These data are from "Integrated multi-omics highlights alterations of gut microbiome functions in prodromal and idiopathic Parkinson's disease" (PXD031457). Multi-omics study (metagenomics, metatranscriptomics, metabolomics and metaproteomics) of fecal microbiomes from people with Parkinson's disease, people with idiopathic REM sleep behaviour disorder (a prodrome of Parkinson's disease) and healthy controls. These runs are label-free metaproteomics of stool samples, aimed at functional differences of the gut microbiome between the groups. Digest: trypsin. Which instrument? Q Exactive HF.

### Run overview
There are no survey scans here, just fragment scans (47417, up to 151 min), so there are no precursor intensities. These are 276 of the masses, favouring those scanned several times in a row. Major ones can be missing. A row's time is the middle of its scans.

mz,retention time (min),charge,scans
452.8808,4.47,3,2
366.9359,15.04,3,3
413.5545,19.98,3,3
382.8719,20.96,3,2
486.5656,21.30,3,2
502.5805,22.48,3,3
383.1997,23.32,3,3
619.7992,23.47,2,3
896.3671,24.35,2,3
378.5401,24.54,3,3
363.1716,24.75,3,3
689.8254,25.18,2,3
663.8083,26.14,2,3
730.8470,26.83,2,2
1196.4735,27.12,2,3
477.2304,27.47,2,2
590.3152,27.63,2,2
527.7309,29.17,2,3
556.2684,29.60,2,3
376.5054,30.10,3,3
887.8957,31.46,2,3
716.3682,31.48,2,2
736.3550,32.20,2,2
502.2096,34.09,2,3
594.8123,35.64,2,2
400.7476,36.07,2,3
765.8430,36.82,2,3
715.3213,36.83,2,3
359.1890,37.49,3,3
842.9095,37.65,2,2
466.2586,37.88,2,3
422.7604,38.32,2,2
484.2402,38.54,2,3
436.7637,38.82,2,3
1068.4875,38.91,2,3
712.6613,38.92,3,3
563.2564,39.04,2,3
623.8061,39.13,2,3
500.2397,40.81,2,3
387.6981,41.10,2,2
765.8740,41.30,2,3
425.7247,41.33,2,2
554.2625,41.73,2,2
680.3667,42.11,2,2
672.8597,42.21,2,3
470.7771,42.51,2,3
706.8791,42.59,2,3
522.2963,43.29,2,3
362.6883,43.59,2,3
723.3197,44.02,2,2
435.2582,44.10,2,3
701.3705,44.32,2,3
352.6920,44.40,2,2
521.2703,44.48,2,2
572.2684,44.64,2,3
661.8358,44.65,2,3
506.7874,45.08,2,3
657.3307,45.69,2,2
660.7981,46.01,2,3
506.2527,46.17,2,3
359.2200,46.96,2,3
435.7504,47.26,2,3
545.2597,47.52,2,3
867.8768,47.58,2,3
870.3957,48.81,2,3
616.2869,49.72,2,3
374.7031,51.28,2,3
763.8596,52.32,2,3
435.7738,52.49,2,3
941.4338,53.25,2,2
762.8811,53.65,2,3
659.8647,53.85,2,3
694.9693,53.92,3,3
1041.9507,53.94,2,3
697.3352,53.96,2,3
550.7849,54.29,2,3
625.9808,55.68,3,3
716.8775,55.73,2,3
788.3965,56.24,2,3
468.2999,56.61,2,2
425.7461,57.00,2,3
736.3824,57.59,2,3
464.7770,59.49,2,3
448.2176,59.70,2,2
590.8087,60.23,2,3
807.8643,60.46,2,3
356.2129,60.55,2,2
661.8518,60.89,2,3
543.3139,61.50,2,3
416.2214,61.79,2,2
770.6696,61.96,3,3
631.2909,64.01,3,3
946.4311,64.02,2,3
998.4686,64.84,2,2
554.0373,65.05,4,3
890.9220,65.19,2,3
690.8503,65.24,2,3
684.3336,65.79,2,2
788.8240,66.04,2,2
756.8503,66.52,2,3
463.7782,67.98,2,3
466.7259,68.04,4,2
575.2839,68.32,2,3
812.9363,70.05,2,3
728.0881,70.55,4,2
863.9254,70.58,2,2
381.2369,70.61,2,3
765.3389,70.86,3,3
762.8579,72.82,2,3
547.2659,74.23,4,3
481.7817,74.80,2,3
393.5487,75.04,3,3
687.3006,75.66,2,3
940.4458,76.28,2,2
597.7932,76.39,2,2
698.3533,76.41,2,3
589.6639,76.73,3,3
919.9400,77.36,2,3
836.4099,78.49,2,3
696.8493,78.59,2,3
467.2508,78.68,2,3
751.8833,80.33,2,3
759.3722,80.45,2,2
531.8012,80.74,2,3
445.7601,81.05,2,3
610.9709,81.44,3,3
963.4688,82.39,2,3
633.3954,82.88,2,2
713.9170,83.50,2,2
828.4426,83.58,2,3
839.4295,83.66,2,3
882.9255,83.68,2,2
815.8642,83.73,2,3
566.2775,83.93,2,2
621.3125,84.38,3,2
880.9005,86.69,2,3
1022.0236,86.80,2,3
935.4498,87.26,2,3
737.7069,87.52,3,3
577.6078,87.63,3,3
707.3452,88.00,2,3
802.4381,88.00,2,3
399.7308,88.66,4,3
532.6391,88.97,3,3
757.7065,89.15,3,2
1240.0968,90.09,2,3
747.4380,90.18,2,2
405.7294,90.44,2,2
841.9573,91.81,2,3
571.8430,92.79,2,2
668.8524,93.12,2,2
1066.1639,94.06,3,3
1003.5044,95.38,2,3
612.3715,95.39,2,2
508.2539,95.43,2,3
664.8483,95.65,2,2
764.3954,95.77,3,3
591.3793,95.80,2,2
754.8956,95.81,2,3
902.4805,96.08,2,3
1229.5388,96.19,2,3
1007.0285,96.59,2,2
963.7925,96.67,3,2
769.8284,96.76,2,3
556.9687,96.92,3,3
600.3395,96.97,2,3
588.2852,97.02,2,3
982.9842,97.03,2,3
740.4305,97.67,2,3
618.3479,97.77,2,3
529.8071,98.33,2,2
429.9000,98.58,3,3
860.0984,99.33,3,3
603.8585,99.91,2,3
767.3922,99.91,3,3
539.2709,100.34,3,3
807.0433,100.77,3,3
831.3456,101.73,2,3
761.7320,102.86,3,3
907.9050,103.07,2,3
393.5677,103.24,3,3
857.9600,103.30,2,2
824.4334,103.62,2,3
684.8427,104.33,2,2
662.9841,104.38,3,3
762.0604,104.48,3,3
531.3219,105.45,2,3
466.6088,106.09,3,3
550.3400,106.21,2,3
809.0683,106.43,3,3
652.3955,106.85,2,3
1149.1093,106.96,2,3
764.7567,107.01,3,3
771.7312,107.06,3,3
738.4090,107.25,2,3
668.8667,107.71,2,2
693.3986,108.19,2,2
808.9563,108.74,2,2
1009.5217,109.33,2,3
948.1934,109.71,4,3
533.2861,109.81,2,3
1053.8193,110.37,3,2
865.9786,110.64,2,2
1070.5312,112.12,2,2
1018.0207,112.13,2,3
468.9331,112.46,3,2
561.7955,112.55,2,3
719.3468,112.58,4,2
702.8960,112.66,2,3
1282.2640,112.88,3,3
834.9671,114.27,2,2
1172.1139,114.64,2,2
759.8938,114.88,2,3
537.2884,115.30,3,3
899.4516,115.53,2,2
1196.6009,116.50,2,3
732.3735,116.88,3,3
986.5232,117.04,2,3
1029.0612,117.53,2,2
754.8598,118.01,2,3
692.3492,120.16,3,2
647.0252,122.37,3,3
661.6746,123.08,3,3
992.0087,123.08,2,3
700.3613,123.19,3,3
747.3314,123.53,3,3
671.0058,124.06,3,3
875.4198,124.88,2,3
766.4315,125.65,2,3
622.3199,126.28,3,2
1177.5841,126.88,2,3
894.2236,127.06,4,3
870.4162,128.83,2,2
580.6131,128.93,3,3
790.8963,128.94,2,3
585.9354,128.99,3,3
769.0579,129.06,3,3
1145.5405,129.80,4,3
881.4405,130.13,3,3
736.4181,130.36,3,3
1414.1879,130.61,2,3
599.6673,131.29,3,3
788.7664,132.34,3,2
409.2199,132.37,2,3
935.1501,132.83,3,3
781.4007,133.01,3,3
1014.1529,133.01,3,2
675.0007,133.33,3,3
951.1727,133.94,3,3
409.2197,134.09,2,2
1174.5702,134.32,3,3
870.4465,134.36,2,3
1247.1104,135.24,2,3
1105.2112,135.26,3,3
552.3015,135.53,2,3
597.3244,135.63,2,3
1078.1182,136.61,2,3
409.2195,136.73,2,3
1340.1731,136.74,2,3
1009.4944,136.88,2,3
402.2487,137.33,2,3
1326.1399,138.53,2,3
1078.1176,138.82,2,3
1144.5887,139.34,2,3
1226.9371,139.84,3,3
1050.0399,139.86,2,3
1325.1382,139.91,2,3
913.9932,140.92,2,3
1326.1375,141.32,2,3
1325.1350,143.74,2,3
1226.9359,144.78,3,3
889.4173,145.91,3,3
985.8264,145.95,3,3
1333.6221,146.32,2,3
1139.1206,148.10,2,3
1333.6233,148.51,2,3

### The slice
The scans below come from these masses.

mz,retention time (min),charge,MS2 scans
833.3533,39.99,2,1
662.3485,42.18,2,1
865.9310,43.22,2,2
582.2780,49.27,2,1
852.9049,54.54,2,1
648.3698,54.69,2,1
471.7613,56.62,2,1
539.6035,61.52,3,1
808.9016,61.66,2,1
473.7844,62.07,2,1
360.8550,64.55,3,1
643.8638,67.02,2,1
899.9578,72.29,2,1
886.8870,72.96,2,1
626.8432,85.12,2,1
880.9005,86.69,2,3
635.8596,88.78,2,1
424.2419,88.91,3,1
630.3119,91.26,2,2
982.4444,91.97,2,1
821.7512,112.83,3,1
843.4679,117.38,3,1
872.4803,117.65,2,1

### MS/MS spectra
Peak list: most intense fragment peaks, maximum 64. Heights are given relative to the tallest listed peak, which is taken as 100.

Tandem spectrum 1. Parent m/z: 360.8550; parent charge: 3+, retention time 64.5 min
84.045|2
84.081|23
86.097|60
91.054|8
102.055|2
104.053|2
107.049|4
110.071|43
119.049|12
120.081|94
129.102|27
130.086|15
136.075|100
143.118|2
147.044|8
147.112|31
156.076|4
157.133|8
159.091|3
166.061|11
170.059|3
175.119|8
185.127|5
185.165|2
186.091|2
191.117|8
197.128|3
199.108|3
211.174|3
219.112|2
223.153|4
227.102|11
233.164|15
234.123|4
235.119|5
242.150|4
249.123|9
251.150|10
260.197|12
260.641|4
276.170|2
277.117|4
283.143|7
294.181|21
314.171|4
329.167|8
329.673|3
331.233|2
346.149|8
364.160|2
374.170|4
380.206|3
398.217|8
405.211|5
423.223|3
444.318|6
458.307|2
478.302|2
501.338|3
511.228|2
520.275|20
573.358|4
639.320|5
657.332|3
Potential peptides: {"YFIHPEFK": 0.99}
Annotation:
imm E-H2O 84.05
imm K-NH3 84.08
imm L/I 86.10
imm E 102.06
imm H 110.07
imm F 120.08
y1-H2O 129.10
y1-NH3 130.09
imm Y 136.08
y1 147.11
int(PE-CO) 199.11
int(IH-CO) 223.15
int(PE) 227.10
int(HP) 235.12
int(EF-CO) 249.12
int(IH) 251.15
y4²⁺ 260.64
y2-H2O 276.17
int(EF) 277.12
a2 283.14
y2 294.18
y5²⁺ 329.17
b5²⁺ 329.67
int(HPE-H2O) 346.15
int(HPE) 364.16
int(PEF) 374.17
int(FIH) 398.22
y3-H2O 405.21
y3 423.22
int(HPEF) 511.23
y4 520.28
y5-H2O 639.32
y5 657.33

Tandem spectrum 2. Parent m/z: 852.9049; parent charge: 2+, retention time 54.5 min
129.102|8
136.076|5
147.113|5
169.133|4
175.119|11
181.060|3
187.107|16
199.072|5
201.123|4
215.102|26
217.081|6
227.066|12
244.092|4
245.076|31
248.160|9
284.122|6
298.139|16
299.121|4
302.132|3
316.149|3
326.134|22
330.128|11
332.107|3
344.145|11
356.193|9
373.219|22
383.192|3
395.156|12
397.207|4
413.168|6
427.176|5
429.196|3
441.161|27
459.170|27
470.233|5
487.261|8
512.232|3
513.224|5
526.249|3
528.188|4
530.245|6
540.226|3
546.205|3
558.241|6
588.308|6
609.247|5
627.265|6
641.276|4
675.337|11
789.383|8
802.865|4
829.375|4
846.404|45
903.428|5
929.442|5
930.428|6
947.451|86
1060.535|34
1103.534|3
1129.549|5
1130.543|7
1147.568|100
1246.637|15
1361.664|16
Potential peptides: {"EDVDVSITGNSTNPTR": 0.99}
Annotation:
y1 175.12
int(VS) 187.11
int(SI) 201.12
int(DV) 215.10
a2 217.08
b2-H2O 227.07
b2 245.08
int(DVS-H2O) 284.12
int(DVS) 302.13
a3 316.15
b3-H2O 326.13
int(DVD) 330.13
b3 344.15
y3-NH3 356.19
y3 373.22
int(DVDV) 429.20
b4-H2O 441.16
b4 459.17
y4-NH3 470.23
y4 487.26
a5 530.25
b5-H2O 540.23
b5 558.24
y5 588.31
b6-H2O 627.27
y6 675.34
y7 789.38
y8-NH3 829.38
y8 846.40
y9-H2O 929.44
y9-NH3 930.43
y9 947.45
y10 1060.54
y11-H2O 1129.55
y11-NH3 1130.54
y11 1147.57
y12 1246.64
y13 1361.66

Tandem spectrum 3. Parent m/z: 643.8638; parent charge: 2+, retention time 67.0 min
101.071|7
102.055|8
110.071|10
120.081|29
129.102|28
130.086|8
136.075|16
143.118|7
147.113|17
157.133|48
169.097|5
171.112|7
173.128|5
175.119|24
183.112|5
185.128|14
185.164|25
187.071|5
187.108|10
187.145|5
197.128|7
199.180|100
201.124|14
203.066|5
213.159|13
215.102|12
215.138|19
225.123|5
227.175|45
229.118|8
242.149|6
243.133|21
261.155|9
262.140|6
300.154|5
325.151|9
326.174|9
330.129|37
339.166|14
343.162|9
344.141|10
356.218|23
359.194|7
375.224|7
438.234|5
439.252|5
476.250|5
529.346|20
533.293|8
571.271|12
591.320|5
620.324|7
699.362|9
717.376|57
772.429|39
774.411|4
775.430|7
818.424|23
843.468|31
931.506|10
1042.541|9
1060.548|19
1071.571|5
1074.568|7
Potential peptides: {"IIELTPSGTIDK": 0.99}
Annotation:
imm E 102.06
y1-H2O 129.10
y1-NH3 130.09
y1 147.11
a2 199.18
b2 227.18
y2 262.14
int(TPSG) 343.16
b3 356.22
y7²⁺ 359.19
y3 375.22
y5 533.29
int(PSGTID) 571.27
y6 620.32
y7-H2O 699.36
y7 717.38
y8 818.42
y9 931.51
y10-H2O 1042.54
y10 1060.55

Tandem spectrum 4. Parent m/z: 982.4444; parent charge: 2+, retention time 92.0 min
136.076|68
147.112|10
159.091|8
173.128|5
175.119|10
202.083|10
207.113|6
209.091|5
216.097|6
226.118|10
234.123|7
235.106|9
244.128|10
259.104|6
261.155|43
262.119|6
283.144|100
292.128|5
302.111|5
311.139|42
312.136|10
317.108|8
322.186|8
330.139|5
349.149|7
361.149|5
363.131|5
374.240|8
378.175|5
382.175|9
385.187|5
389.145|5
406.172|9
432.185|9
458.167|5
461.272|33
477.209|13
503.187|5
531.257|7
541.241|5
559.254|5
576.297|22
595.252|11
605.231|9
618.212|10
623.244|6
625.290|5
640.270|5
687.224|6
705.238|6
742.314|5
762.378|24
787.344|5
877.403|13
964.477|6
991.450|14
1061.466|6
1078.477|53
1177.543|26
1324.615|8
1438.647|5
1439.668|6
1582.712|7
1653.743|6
Potential peptides: {"FYAGSNFVSNDWDSINK": 0.99}
Annotation:
imm Y 136.08
y1 147.11
imm W 159.09
int(SN) 202.08
int(YA-CO) 207.11
int(AGS) 216.10
int(NF-CO) 234.12
int(YA) 235.11
y2-NH3 244.13
int(GSN) 259.10
y2 261.16
int(NF) 262.12
a2 283.14
int(YAG) 292.13
int(DW) 302.11
b2 311.14
int(SND) 317.11
int(AGSN) 330.14
int(SNF) 349.15
y3 374.24
b3 382.18
int(WDS) 389.15
int(GSNF) 406.17
y4 461.27
int(SNDW) 503.19
y5 576.30
b6-NH3 623.24
b6 640.27
y6 762.38
b7 787.34
y7 877.40
y8 991.45
y9 1078.48
y10 1177.54
y11 1324.62
y12 1438.65
y14 1582.71
y15 1653.74

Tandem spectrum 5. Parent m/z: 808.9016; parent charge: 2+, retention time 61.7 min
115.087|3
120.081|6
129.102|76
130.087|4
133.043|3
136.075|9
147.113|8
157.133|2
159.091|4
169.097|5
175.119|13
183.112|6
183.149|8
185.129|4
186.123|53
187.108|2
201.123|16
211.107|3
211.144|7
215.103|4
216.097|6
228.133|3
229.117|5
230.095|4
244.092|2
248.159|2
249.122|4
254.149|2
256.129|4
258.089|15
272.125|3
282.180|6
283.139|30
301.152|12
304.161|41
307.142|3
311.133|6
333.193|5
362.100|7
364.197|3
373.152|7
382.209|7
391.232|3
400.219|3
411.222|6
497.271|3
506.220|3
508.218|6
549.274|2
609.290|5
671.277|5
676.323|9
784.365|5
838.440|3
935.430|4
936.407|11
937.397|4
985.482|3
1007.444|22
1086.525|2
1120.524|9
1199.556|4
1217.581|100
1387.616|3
Potential peptides: {"VDGKPLAEMGLSDER": 0.99}
Annotation:
y1 175.12
a2 187.11
b2 215.10
b3 272.13
int(PLA) 282.18
int(DGK) 301.15
y2 304.16
b4-H2O 382.21
b4 400.22
int(PLAE) 411.22
b5 497.27
y4 506.22
y11²⁺ 609.29
y6 676.32
y8 936.41
y9 1007.44
y10 1120.52
y11 1217.58

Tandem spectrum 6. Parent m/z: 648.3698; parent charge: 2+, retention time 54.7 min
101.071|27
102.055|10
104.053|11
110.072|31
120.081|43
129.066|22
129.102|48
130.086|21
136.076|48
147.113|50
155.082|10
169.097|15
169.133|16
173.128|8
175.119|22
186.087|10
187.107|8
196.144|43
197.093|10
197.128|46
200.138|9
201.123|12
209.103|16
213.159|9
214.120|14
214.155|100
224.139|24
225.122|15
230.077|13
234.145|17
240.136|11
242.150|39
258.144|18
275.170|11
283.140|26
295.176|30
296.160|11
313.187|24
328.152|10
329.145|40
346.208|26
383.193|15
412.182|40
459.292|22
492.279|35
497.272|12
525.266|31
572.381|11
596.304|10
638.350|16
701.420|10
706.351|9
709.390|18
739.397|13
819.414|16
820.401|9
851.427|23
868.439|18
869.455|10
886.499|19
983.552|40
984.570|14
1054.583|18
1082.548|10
Potential peptides: {"QIAPGQEIIAQK": 0.99}
Annotation:
a1 101.07
imm E 102.06
y1-H2O 129.10
y1-NH3 130.09
y1 147.11
int(PG) 155.08
int(AP) 169.10
int(GQ) 186.09
a2 214.16
b2-H2O 224.14
b2-NH3 225.12
b2 242.15
y2-NH3 258.14
y2 275.17
int(PGQ) 283.14
b3-H2O 295.18
b3-NH3 296.16
b3 313.19
y3 346.21
int(PGQE) 412.18
y4 459.29
y9²⁺ 492.28
int(PGQEI) 525.27
y5 572.38
int(PGQEII) 638.35
y6 701.42
b7-H2O 706.35
y8 886.50
y9 983.55
y10 1054.58

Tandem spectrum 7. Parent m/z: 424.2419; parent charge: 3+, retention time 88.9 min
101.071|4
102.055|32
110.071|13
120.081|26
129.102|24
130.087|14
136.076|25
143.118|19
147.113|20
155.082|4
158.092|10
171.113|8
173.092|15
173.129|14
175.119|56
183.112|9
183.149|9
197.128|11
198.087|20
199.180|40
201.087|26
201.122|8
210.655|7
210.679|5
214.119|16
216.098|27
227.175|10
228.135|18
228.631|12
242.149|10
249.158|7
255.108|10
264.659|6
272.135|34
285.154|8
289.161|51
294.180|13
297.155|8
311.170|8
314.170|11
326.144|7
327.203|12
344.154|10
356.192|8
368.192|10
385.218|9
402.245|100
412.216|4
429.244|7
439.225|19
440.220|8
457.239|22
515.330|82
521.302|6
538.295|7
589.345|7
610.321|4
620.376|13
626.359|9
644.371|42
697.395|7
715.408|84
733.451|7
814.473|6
Potential peptides: {"AGINTVAELINR": 0.99}
Annotation:
a2 101.07
imm E 102.06
int(GI-CO) 143.12
y1-NH3 158.09
int(GI) 171.11
int(AE-CO) 173.09
int(TV-CO) 173.13
y1 175.12
int(TV-H2O) 183.11
int(NT-H2O) 198.09
int(LI-CO) 199.18
int(AE) 201.09
int(TV) 201.12
int(NT) 216.10
int(LI) 227.18
int(IN) 228.14
b3 242.15
y2-NH3 272.14
int(GIN) 285.15
y2 289.16
int(AEL) 314.17
b4 356.19
y3-NH3 385.22
y3 402.25
a5 429.24
b5-H2O 439.23
b5 457.24
y4 515.33
b6-H2O 538.30
b7-NH3 610.32
y5-H2O 626.36
y5 644.37
y6-H2O 697.40
y6 715.41
y7 814.47

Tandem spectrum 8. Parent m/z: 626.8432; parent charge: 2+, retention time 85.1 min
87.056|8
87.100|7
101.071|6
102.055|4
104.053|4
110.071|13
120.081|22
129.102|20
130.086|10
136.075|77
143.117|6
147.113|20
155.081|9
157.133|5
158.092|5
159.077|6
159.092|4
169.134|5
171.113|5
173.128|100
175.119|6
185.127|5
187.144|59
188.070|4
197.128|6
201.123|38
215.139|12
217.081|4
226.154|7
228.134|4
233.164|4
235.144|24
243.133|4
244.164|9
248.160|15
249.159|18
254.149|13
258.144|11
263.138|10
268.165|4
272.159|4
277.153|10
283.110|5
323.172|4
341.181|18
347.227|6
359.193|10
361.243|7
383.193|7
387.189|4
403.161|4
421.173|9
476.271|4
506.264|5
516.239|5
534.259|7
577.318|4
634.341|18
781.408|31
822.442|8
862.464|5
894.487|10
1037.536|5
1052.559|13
Potential peptides: {"SLGTIFGSEITK": 0.99}
Annotation:
imm E 102.06
imm F 120.08
y1-H2O 129.10
y1-NH3 130.09
int(LG-CO) 143.12
y1 147.11
int(GT) 159.08
int(LG) 171.11
a2 173.13
int(TI-CO) 187.14
int(TI-H2O) 197.13
b2 201.12
int(TI) 215.14
int(SE) 217.08
int(EI) 243.13
y2 248.16
int(LGT-H2O) 254.15
b3 258.14
int(LGT) 272.16
b4-H2O 341.18
b4 359.19
y3 361.24
int(GSEI) 387.19
int(FGSE) 421.17
y5 577.32
y6 634.34
y7 781.41
y8 894.49
y10 1052.56

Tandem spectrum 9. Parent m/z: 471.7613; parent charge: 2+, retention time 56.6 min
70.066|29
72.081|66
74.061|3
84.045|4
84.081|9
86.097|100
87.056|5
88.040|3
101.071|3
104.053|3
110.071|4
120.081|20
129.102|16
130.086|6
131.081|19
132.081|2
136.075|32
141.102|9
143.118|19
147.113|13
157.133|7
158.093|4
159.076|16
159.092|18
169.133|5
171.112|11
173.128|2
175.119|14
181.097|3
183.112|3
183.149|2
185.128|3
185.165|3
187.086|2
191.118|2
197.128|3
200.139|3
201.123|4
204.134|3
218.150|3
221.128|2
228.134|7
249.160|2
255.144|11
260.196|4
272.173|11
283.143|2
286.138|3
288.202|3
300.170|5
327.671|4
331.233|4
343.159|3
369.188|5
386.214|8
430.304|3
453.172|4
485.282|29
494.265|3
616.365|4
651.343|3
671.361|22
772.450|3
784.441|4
Potential peptides: {"SALWVNPR": 0.99}
Annotation:
imm P 70.07
imm V 72.08
imm L/I 86.10
imm N 87.06
a2 131.08
int(AL-CO) 157.13
y1-NH3 158.09
b2 159.08
imm W 159.09
y1 175.12
int(AL) 185.13
y2-NH3 255.14
y2 272.17
int(LW) 300.17
y5-NH3²⁺ 327.67
y3-NH3 369.19
y3 386.21
y4 485.28
y6 784.44

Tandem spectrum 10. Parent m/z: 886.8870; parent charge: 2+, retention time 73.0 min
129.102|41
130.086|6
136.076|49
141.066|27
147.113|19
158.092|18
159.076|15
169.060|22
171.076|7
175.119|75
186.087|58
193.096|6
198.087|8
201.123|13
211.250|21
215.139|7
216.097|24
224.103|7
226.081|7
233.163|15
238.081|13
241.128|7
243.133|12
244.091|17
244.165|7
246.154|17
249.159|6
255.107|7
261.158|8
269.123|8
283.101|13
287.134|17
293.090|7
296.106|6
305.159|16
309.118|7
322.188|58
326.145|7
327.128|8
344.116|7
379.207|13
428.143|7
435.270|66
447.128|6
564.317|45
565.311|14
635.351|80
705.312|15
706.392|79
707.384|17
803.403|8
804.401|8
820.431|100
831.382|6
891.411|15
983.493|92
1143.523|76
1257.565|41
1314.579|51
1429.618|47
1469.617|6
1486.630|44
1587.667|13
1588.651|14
Potential peptides: {"ANTGN(+0.98)GNC(+57.02)YNAAEIFR": 0.99}
Annotation:
imm Y 136.08
int(TG-H2O) 141.07
a2 158.09
int(TG) 159.08
b2-NH3 169.06
y1 175.12
b2 186.09
int(NT-H2O) 198.09
int(EI-CO) 215.14
int(NT) 216.10
int(IF-CO) 233.16
int(EI) 243.13
int(IF) 261.16
b3-H2O 269.12
b3 287.13
y2-NH3 305.16
y2 322.19
b4-H2O 326.15
b4-NH3 327.13
y3 435.27
int(N(+0.98)GNC(+57.02)) 447.13
y4 564.32
y5 635.35
y6 706.39
y7-NH3 803.40
y7 820.43
y8 983.49
y9 1143.52
y10 1257.57
y11 1314.58
y12 1429.62
y13-NH3 1469.62
y13 1486.63
y14 1587.67

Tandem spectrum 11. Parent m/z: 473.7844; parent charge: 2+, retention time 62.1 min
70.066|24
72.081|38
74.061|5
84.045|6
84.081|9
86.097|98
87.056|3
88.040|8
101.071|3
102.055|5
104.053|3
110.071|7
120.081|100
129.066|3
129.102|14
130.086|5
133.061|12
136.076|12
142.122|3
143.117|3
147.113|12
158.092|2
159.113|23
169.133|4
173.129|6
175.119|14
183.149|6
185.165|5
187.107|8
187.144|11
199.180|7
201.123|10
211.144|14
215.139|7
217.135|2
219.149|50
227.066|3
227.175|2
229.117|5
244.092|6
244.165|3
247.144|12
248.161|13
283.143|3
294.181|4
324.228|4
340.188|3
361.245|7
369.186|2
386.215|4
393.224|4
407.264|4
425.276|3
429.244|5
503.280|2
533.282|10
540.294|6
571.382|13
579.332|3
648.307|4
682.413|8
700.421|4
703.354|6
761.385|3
Potential peptides: {"FVEPLITK": 0.70, "none of these": 0.30}
Annotation:
imm P 70.07
imm V 72.08
imm T 74.06
imm E-H2O 84.05
imm K-NH3 84.08
imm L/I 86.10
imm E 102.06
imm F 120.08
y1-H2O 129.10
y1-NH3 130.09
y1 147.11
int(PL-CO) 183.15
int(IT-CO) 187.14
int(LI-CO) 199.18
int(VE-CO) 201.12
int(PL) 211.14
int(IT) 215.14
a2 219.15
int(LI) 227.18
int(VE) 229.12
b2 247.14
y2 248.16
int(PLI) 324.23
int(EPL) 340.19
y3 361.25
int(PLIT) 425.28
y5 571.38
y6-H2O 682.41
y6 700.42

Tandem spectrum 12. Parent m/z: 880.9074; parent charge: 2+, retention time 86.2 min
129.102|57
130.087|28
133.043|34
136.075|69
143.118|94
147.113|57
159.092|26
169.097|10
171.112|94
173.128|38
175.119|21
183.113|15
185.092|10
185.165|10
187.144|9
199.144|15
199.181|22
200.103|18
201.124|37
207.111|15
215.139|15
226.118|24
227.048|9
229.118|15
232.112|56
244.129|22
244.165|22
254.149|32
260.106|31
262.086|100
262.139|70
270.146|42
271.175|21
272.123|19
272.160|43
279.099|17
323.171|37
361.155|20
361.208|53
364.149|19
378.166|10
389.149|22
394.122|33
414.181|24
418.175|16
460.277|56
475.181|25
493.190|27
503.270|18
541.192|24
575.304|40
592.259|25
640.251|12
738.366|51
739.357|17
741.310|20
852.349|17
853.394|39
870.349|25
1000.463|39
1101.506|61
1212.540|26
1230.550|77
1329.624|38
Potential peptides: {"GITC(+57.02)VETFDYDVVDK": 0.99}
Annotation:
y1-H2O 129.10
y1-NH3 130.09
imm C(cam) 133.04
imm Y 136.08
a2 143.12
y1 147.11
b2 171.11
int(IT-CO) 187.14
int(VV) 199.14
int(VE-CO) 201.12
int(IT) 215.14
int(VE) 229.12
int(C(+57.02)V-CO) 232.11
y2-H2O 244.13
a3 244.17
b3-H2O 254.15
int(C(+57.02)V) 260.11
int(TC(+57.02)) 262.09
y2 262.14
b3 272.16
int(DY) 279.10
int(TC(+57.02)V) 361.16
y3 361.21
int(TFD) 364.15
int(ETF) 378.17
int(C(+57.02)VE) 389.15
int(DYD) 394.12
b4-H2O 414.18
y4 460.28
int(ETFD) 493.19
int(FDYD) 541.19
y5 575.30
y6 738.37
y7 853.39
y8 1000.46
y9 1101.51
y10-H2O 1212.54
y10 1230.55
y11 1329.62

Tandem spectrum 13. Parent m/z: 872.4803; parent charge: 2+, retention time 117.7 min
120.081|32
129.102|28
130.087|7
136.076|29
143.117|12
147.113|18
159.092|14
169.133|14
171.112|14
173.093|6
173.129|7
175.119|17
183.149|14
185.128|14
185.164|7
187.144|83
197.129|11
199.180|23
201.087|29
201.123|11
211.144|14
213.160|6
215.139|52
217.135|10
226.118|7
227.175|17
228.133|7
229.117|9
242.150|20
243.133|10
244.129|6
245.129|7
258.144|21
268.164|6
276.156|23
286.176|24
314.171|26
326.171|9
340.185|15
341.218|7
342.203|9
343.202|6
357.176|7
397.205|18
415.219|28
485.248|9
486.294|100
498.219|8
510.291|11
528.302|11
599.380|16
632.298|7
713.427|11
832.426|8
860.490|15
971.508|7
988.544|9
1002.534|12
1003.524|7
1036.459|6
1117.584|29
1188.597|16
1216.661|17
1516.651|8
Potential peptides: {"TIAELVEQFNLPIEK": 0.99}
Annotation:
imm F 120.08
y1-H2O 129.10
y1-NH3 130.09
y1 147.11
int(AE-CO) 173.09
int(LP-CO) 183.15
int(IA) 185.13
int(LV-CO) 185.16
a2 187.14
b2-H2O 197.13
int(AE) 201.09
int(VE-CO) 201.12
int(LP) 211.14
int(LV) 213.16
b2 215.14
int(NL) 228.13
int(VE) 229.12
int(EL) 243.13
y2-H2O 258.14
b3-H2O 268.16
y2 276.16
b3 286.18
int(IAE) 314.17
int(PIE) 340.19
int(ELV) 342.20
int(VEQ) 357.18
b4-H2O 397.21
b4 415.22
y4 486.29
b5-H2O 510.29
b5 528.30
y5 599.38
y6 713.43
y7 860.49
y8-NH3 971.51
y8 988.54
y9 1117.58
y10 1216.66

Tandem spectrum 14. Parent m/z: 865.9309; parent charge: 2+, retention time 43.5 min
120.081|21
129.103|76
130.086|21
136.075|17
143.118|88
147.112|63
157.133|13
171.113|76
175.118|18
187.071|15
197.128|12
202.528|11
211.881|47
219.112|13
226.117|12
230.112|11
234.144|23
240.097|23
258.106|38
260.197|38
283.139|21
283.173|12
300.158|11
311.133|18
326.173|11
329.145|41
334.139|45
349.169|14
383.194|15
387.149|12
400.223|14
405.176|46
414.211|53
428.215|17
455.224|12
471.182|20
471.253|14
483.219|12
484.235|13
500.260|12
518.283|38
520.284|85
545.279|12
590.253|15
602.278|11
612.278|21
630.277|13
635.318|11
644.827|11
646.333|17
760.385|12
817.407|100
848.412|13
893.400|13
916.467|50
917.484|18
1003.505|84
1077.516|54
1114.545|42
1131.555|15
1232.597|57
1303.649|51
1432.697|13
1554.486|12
Potential peptides: {"AVEGAATQSVGNQEEIK": 0.99}
Annotation:
y1-H2O 129.10
y1-NH3 130.09
a2 143.12
y1 147.11
b2 171.11
int(EG) 187.07
int(TQ) 230.11
int(QE-H2O) 240.10
int(QE) 258.11
y2 260.20
b3 300.16
int(EGAA) 329.15
int(QEE) 387.15
b5 428.22
y4 518.28
y5 646.33
y6 760.39
y7 817.41
y8 916.47
y9 1003.51
y10-NH3 1114.55
y10 1131.56
y11 1232.60
y12 1303.65

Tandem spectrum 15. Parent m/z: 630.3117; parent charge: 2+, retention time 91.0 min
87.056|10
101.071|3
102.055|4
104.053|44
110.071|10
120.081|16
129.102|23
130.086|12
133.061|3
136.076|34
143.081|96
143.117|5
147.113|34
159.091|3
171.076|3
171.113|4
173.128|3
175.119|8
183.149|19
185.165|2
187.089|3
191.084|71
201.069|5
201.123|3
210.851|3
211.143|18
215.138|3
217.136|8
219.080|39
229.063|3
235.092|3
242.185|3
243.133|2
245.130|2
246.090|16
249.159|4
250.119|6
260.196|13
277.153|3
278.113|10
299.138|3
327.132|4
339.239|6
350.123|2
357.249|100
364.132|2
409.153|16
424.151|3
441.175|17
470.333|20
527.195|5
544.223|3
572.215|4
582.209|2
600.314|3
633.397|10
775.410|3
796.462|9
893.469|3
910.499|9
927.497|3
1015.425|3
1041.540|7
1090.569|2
Potential peptides: {"SMMNYYLPLK": 0.99}
Annotation:
imm N 87.06
imm M 104.05
y1-H2O 129.10
y1-NH3 130.09
imm Y 136.08
y1 147.11
int(LP-CO) 183.15
a2 191.08
b2-H2O 201.07
int(LP) 211.14
b2 219.08
y2-H2O 242.19
int(MN) 246.09
int(YL-CO) 249.16
int(NY-CO) 250.12
y2 260.20
int(YL) 277.15
int(NY) 278.11
int(YY-CO) 299.14
int(YY) 327.13
y3-H2O 339.24
b3 350.12
y3 357.25
int(MNY) 409.15
int(NYY) 441.18
y4 470.33
int(MNYY) 572.22
y5 633.40
y6 796.46
y7-NH3 893.47
y7 910.50
y8 1041.54

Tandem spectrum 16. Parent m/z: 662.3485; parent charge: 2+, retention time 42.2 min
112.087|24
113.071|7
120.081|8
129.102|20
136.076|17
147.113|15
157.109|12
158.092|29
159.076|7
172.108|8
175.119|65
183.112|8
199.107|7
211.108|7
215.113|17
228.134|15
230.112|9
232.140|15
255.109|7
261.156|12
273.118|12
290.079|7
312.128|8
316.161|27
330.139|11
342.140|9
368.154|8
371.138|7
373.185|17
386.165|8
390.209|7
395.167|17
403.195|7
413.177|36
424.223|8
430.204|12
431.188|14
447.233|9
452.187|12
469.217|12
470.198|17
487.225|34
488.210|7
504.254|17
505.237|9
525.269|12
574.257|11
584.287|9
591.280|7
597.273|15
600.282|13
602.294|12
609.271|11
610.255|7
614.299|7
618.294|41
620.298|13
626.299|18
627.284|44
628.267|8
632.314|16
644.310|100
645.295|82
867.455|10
Potential peptides: {"LNTQTQLTYNK": 0.85, "none of these": 0.15}
Annotation:
y1-H2O 129.10
imm Y 136.08
y1 147.11
b2-NH3 211.11
b2 228.13
y2 261.16
y3 424.22
y4 525.27
y7 867.46

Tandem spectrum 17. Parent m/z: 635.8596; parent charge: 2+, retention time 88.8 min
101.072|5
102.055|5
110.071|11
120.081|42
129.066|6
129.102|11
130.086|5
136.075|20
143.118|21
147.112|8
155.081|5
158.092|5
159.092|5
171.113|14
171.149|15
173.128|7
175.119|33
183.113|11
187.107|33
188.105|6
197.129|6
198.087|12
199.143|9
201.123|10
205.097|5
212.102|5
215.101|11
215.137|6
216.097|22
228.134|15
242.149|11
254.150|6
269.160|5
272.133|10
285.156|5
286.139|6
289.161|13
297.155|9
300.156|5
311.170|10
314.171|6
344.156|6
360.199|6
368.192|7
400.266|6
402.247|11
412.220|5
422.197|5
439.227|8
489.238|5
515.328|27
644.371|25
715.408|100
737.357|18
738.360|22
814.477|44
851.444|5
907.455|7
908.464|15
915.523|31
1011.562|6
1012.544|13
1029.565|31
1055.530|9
The same neutral mass as scan 7, at another charge and at about the same time. Shared peaks include that scan's b3, y1, y2, y3, y4, y5, y6 and y7.
Potential peptides: {"AGINTVAELINR": 0.99}
Annotation:
a2 101.07
imm E 102.06
b2 129.07
int(GI-CO) 143.12
y1-NH3 158.09
int(GI) 171.11
int(TV-CO) 173.13
y1 175.12
int(TV-H2O) 183.11
int(NT-H2O) 198.09
int(TV) 201.12
int(NT) 216.10
int(IN) 228.13
b3 242.15
y2-NH3 272.13
int(GIN) 285.16
y2 289.16
int(VAE) 300.16
int(AEL) 314.17
y3 402.25
b5-H2O 439.23
y4 515.33
y5 644.37
y6 715.41
y7 814.48
y8 915.52
y9-H2O 1011.56
y9-NH3 1012.54
y9 1029.57

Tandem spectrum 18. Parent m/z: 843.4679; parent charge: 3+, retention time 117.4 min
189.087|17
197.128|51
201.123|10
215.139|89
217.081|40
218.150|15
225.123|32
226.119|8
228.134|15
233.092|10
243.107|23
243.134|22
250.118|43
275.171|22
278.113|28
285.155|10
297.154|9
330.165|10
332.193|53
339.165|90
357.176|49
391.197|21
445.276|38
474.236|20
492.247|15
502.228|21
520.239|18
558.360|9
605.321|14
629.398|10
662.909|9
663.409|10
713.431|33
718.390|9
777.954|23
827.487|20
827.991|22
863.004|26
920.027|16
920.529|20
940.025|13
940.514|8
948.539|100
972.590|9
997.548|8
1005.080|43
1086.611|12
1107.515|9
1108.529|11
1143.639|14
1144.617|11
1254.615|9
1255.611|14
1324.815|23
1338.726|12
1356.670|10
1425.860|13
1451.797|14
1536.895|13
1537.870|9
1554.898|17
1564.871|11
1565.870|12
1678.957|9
Potential peptides: {"EIEVMGKALSNPERPFVAILGGAK isolated at M+2": 0.90}
Annotation:
y2-NH3 201.12
a2 215.14
y2 218.15
b2-H2O 225.12
int(LGG) 228.13
b2 243.13
y3 275.17
y4 332.19
y5 445.28
y6 558.36
y7 629.40
y10 972.59
y14-NH3 1451.80

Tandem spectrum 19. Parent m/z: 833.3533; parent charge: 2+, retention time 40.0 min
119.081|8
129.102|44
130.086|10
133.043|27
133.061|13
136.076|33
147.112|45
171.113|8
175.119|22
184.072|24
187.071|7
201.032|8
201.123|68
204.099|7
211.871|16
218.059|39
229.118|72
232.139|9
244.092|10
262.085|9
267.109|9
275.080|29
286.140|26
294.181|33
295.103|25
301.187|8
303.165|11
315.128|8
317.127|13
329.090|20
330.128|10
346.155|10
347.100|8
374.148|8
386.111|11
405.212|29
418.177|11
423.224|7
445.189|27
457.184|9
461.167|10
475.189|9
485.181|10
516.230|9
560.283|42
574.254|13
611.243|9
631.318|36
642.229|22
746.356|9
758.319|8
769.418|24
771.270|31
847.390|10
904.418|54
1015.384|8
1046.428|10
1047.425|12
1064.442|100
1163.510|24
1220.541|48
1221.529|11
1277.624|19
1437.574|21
Potential peptides: {"VEGC(+57.02)GVC(+57.02)GTDAHEFK": 0.99}
Annotation:
y1-H2O 129.10
y1-NH3 130.09
imm C(cam) 133.04
y1 147.11
int(EG) 187.07
a2 201.12
int(GC(+57.02)) 218.06
b2 229.12
int(HE) 267.11
int(GC(+57.02)G) 275.08
b3 286.14
y2 294.18
int(C(+57.02)GV) 317.13
int(EGC(+57.02)-H2O) 329.09
int(EGC(+57.02)) 347.10
int(GC(+57.02)GV) 374.15
y3-H2O 405.21
int(VC(+57.02)GT) 418.18
y3 423.22
b5-H2O 485.18
y4 560.28
y5 631.32
y6 746.36
y7 847.39
y8 904.42
y9-H2O 1046.43
y9-NH3 1047.43
y9 1064.44
y10 1163.51
y11 1220.54
y13 1437.57

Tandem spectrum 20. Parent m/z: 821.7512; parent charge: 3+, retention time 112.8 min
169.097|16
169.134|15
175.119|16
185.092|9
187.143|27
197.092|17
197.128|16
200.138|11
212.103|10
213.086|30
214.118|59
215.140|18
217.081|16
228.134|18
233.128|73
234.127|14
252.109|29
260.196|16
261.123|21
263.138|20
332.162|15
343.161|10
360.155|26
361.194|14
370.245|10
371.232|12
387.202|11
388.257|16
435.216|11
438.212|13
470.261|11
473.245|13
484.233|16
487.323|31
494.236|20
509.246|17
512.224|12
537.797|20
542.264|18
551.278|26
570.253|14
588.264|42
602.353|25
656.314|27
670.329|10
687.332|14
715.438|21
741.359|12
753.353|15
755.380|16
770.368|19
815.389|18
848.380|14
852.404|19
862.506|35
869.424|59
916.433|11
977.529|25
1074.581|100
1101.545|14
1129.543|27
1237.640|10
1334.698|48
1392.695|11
Potential peptides: {"VNFASVHNPYPYPDFLDVQLK": 0.98}
Annotation:
int(PD-CO) 185.09
b2-NH3 197.09
int(VQ-CO) 200.14
int(NP) 212.10
int(PD) 213.09
b2 214.12
int(VQ) 228.13
int(PY-CO) 233.13
int(HN) 252.11
y2 260.20
int(PY) 261.12
int(DVQ) 343.16
int(PDF) 360.16
y3-H2O 370.25
y3-NH3 371.23
y3 388.26
b8²⁺ 435.22
int(SVHN) 438.21
y4 487.32
int(HNPY) 512.22
y9²⁺ 537.80
int(PDFLD) 588.26
y5 602.35
int(PDFLDV) 687.33
y6 715.44
b7 755.38
b8-NH3 852.40
y7 862.51
b8 869.42
y8 977.53
y9 1074.58
a10 1101.55
b10 1129.54
y10 1237.64
y11 1334.70

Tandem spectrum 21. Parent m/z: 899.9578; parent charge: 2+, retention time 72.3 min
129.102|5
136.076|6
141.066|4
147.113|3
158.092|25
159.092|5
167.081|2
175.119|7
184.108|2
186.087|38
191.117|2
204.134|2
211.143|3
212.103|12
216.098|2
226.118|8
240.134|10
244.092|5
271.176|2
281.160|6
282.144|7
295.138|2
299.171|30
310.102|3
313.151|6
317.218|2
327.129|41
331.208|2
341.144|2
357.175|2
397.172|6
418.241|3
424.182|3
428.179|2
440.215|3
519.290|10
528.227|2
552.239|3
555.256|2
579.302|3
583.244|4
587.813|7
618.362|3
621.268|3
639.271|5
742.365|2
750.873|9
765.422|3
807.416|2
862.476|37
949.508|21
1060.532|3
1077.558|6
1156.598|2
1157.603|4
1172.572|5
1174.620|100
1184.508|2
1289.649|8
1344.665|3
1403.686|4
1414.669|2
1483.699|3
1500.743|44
Potential peptides: {"NAIPNDPQSPFVTSGVR": 0.99}
Annotation:
a2 158.09
y1 175.12
int(PN-CO) 184.11
b2 186.09
int(IP) 211.14
int(PN) 212.10
int(QS) 216.10
int(PQ) 226.12
a3 271.18
b3-H2O 281.16
b3-NH3 282.14
int(PQS-H2O) 295.14
b3 299.17
int(PQS) 313.15
int(PND) 327.13
y3 331.21
int(DPQ) 341.14
y4 418.24
int(PNDP) 424.18
int(DPQS) 428.18
int(IPND) 440.22
y5 519.29
int(PNDPQ) 552.24
y11-NH3²⁺ 579.30
y11²⁺ 587.81
int(PNDPQS) 639.27
y14-NH3²⁺ 742.37
y14²⁺ 750.87
y7 765.42
y15²⁺ 807.42
y8 862.48
y9 949.51
y10-NH3 1060.53
y10 1077.56
y11-NH3 1157.60
y11 1174.62
y12 1289.65
y13 1403.69
y14 1500.74

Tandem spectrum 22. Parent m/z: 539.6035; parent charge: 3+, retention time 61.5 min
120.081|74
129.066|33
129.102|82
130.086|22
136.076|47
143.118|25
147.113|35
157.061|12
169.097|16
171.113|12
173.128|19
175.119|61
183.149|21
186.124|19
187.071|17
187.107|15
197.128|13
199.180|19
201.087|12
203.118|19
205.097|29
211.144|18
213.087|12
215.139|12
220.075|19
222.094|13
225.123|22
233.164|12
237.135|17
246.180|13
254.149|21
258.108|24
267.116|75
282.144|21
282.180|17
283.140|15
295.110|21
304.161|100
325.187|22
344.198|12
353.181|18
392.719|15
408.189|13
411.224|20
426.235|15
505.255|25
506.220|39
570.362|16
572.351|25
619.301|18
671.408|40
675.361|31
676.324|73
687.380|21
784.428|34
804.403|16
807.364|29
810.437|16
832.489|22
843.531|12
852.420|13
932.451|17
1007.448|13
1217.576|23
The same neutral mass as scan 5, at another charge and at about the same time. The peaks in common include scan 5's y1, y2, y4, y6, y9 and y11.
Potential peptides: {"VDGKPLAEMGLSDER": 0.99}
Annotation:
y1 175.12
a2 187.11
int(PLA) 282.18
y2 304.16
int(PLAE) 411.22
y4 506.22
y5 619.30
y6 676.32
y7 807.36
b8 810.44
y9 1007.45
y11 1217.58

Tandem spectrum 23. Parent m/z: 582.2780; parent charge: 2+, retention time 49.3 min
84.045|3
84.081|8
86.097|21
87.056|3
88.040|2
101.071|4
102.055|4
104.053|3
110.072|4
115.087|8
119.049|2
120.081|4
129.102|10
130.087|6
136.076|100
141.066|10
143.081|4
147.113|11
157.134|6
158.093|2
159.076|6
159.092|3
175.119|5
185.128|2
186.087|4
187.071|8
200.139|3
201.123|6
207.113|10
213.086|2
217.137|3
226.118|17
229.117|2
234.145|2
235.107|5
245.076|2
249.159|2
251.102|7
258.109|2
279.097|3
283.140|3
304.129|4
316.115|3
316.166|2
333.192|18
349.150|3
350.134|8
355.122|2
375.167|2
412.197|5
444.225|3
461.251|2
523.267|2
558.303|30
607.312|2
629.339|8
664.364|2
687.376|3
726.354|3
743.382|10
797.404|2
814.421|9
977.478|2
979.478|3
Potential peptides: {"ADYANAPQWK": 0.99}
Annotation:
imm Q-NH3 84.05
imm K-NH3 84.08
imm N 87.06
imm D 88.04
imm Q 101.07
y1-H2O 129.10
y1-NH3 130.09
imm Y 136.08
y1 147.11
int(AN-CO) 158.09
a2 159.08
imm W 159.09
int(AN) 186.09
b2 187.07
int(YA-CO) 207.11
int(PQ) 226.12
int(YA) 235.11
int(DY-CO) 251.10
int(DY) 279.10
int(NAP) 283.14
y2-NH3 316.17
y2 333.19
int(YAN) 349.15
b3 350.13
int(PQW) 412.20
y3-NH3 444.23
y3 461.25
y4 558.30
y5 629.34
y6-NH3 726.35
y6 743.38
y7 814.42
y8 977.48

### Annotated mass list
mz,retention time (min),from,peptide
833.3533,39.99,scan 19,VEGC(+57.02)GVC(+57.02)GTDAHEFK
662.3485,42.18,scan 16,LNTQTQLTYNK
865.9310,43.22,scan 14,AVEGAATQSVGNQEEIK
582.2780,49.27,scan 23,ADYANAPQWK
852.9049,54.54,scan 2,EDVDVSITGNSTNPTR
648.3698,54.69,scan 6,QIAPGQEIIAQK
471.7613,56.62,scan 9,SALWVNPR
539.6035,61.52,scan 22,VDGKPLAEMGLSDER
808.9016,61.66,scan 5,VDGKPLAEMGLSDER
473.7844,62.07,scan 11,FVEPLITK (uncertain)
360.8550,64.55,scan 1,YFIHPEFK
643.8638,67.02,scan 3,IIELTPSGTIDK
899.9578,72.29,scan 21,NAIPNDPQSPFVTSGVR
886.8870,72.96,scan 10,ANTGN(+0.98)GNC(+57.02)YNAAEIFR
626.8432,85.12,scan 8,SLGTIFGSEITK
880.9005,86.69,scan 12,GITC(+57.02)VETFDYDVVDK
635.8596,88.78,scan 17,AGINTVAELINR
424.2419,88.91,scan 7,AGINTVAELINR
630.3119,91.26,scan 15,SMMNYYLPLK
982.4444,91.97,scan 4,FYAGSNFVSNDWDSINK
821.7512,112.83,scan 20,VNFASVHNPYPYPDFLDVQLK
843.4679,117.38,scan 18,EIEVMGKALSNPERPFVAILGGAK isolated at M+2
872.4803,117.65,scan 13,TIAELVEQFNLPIEK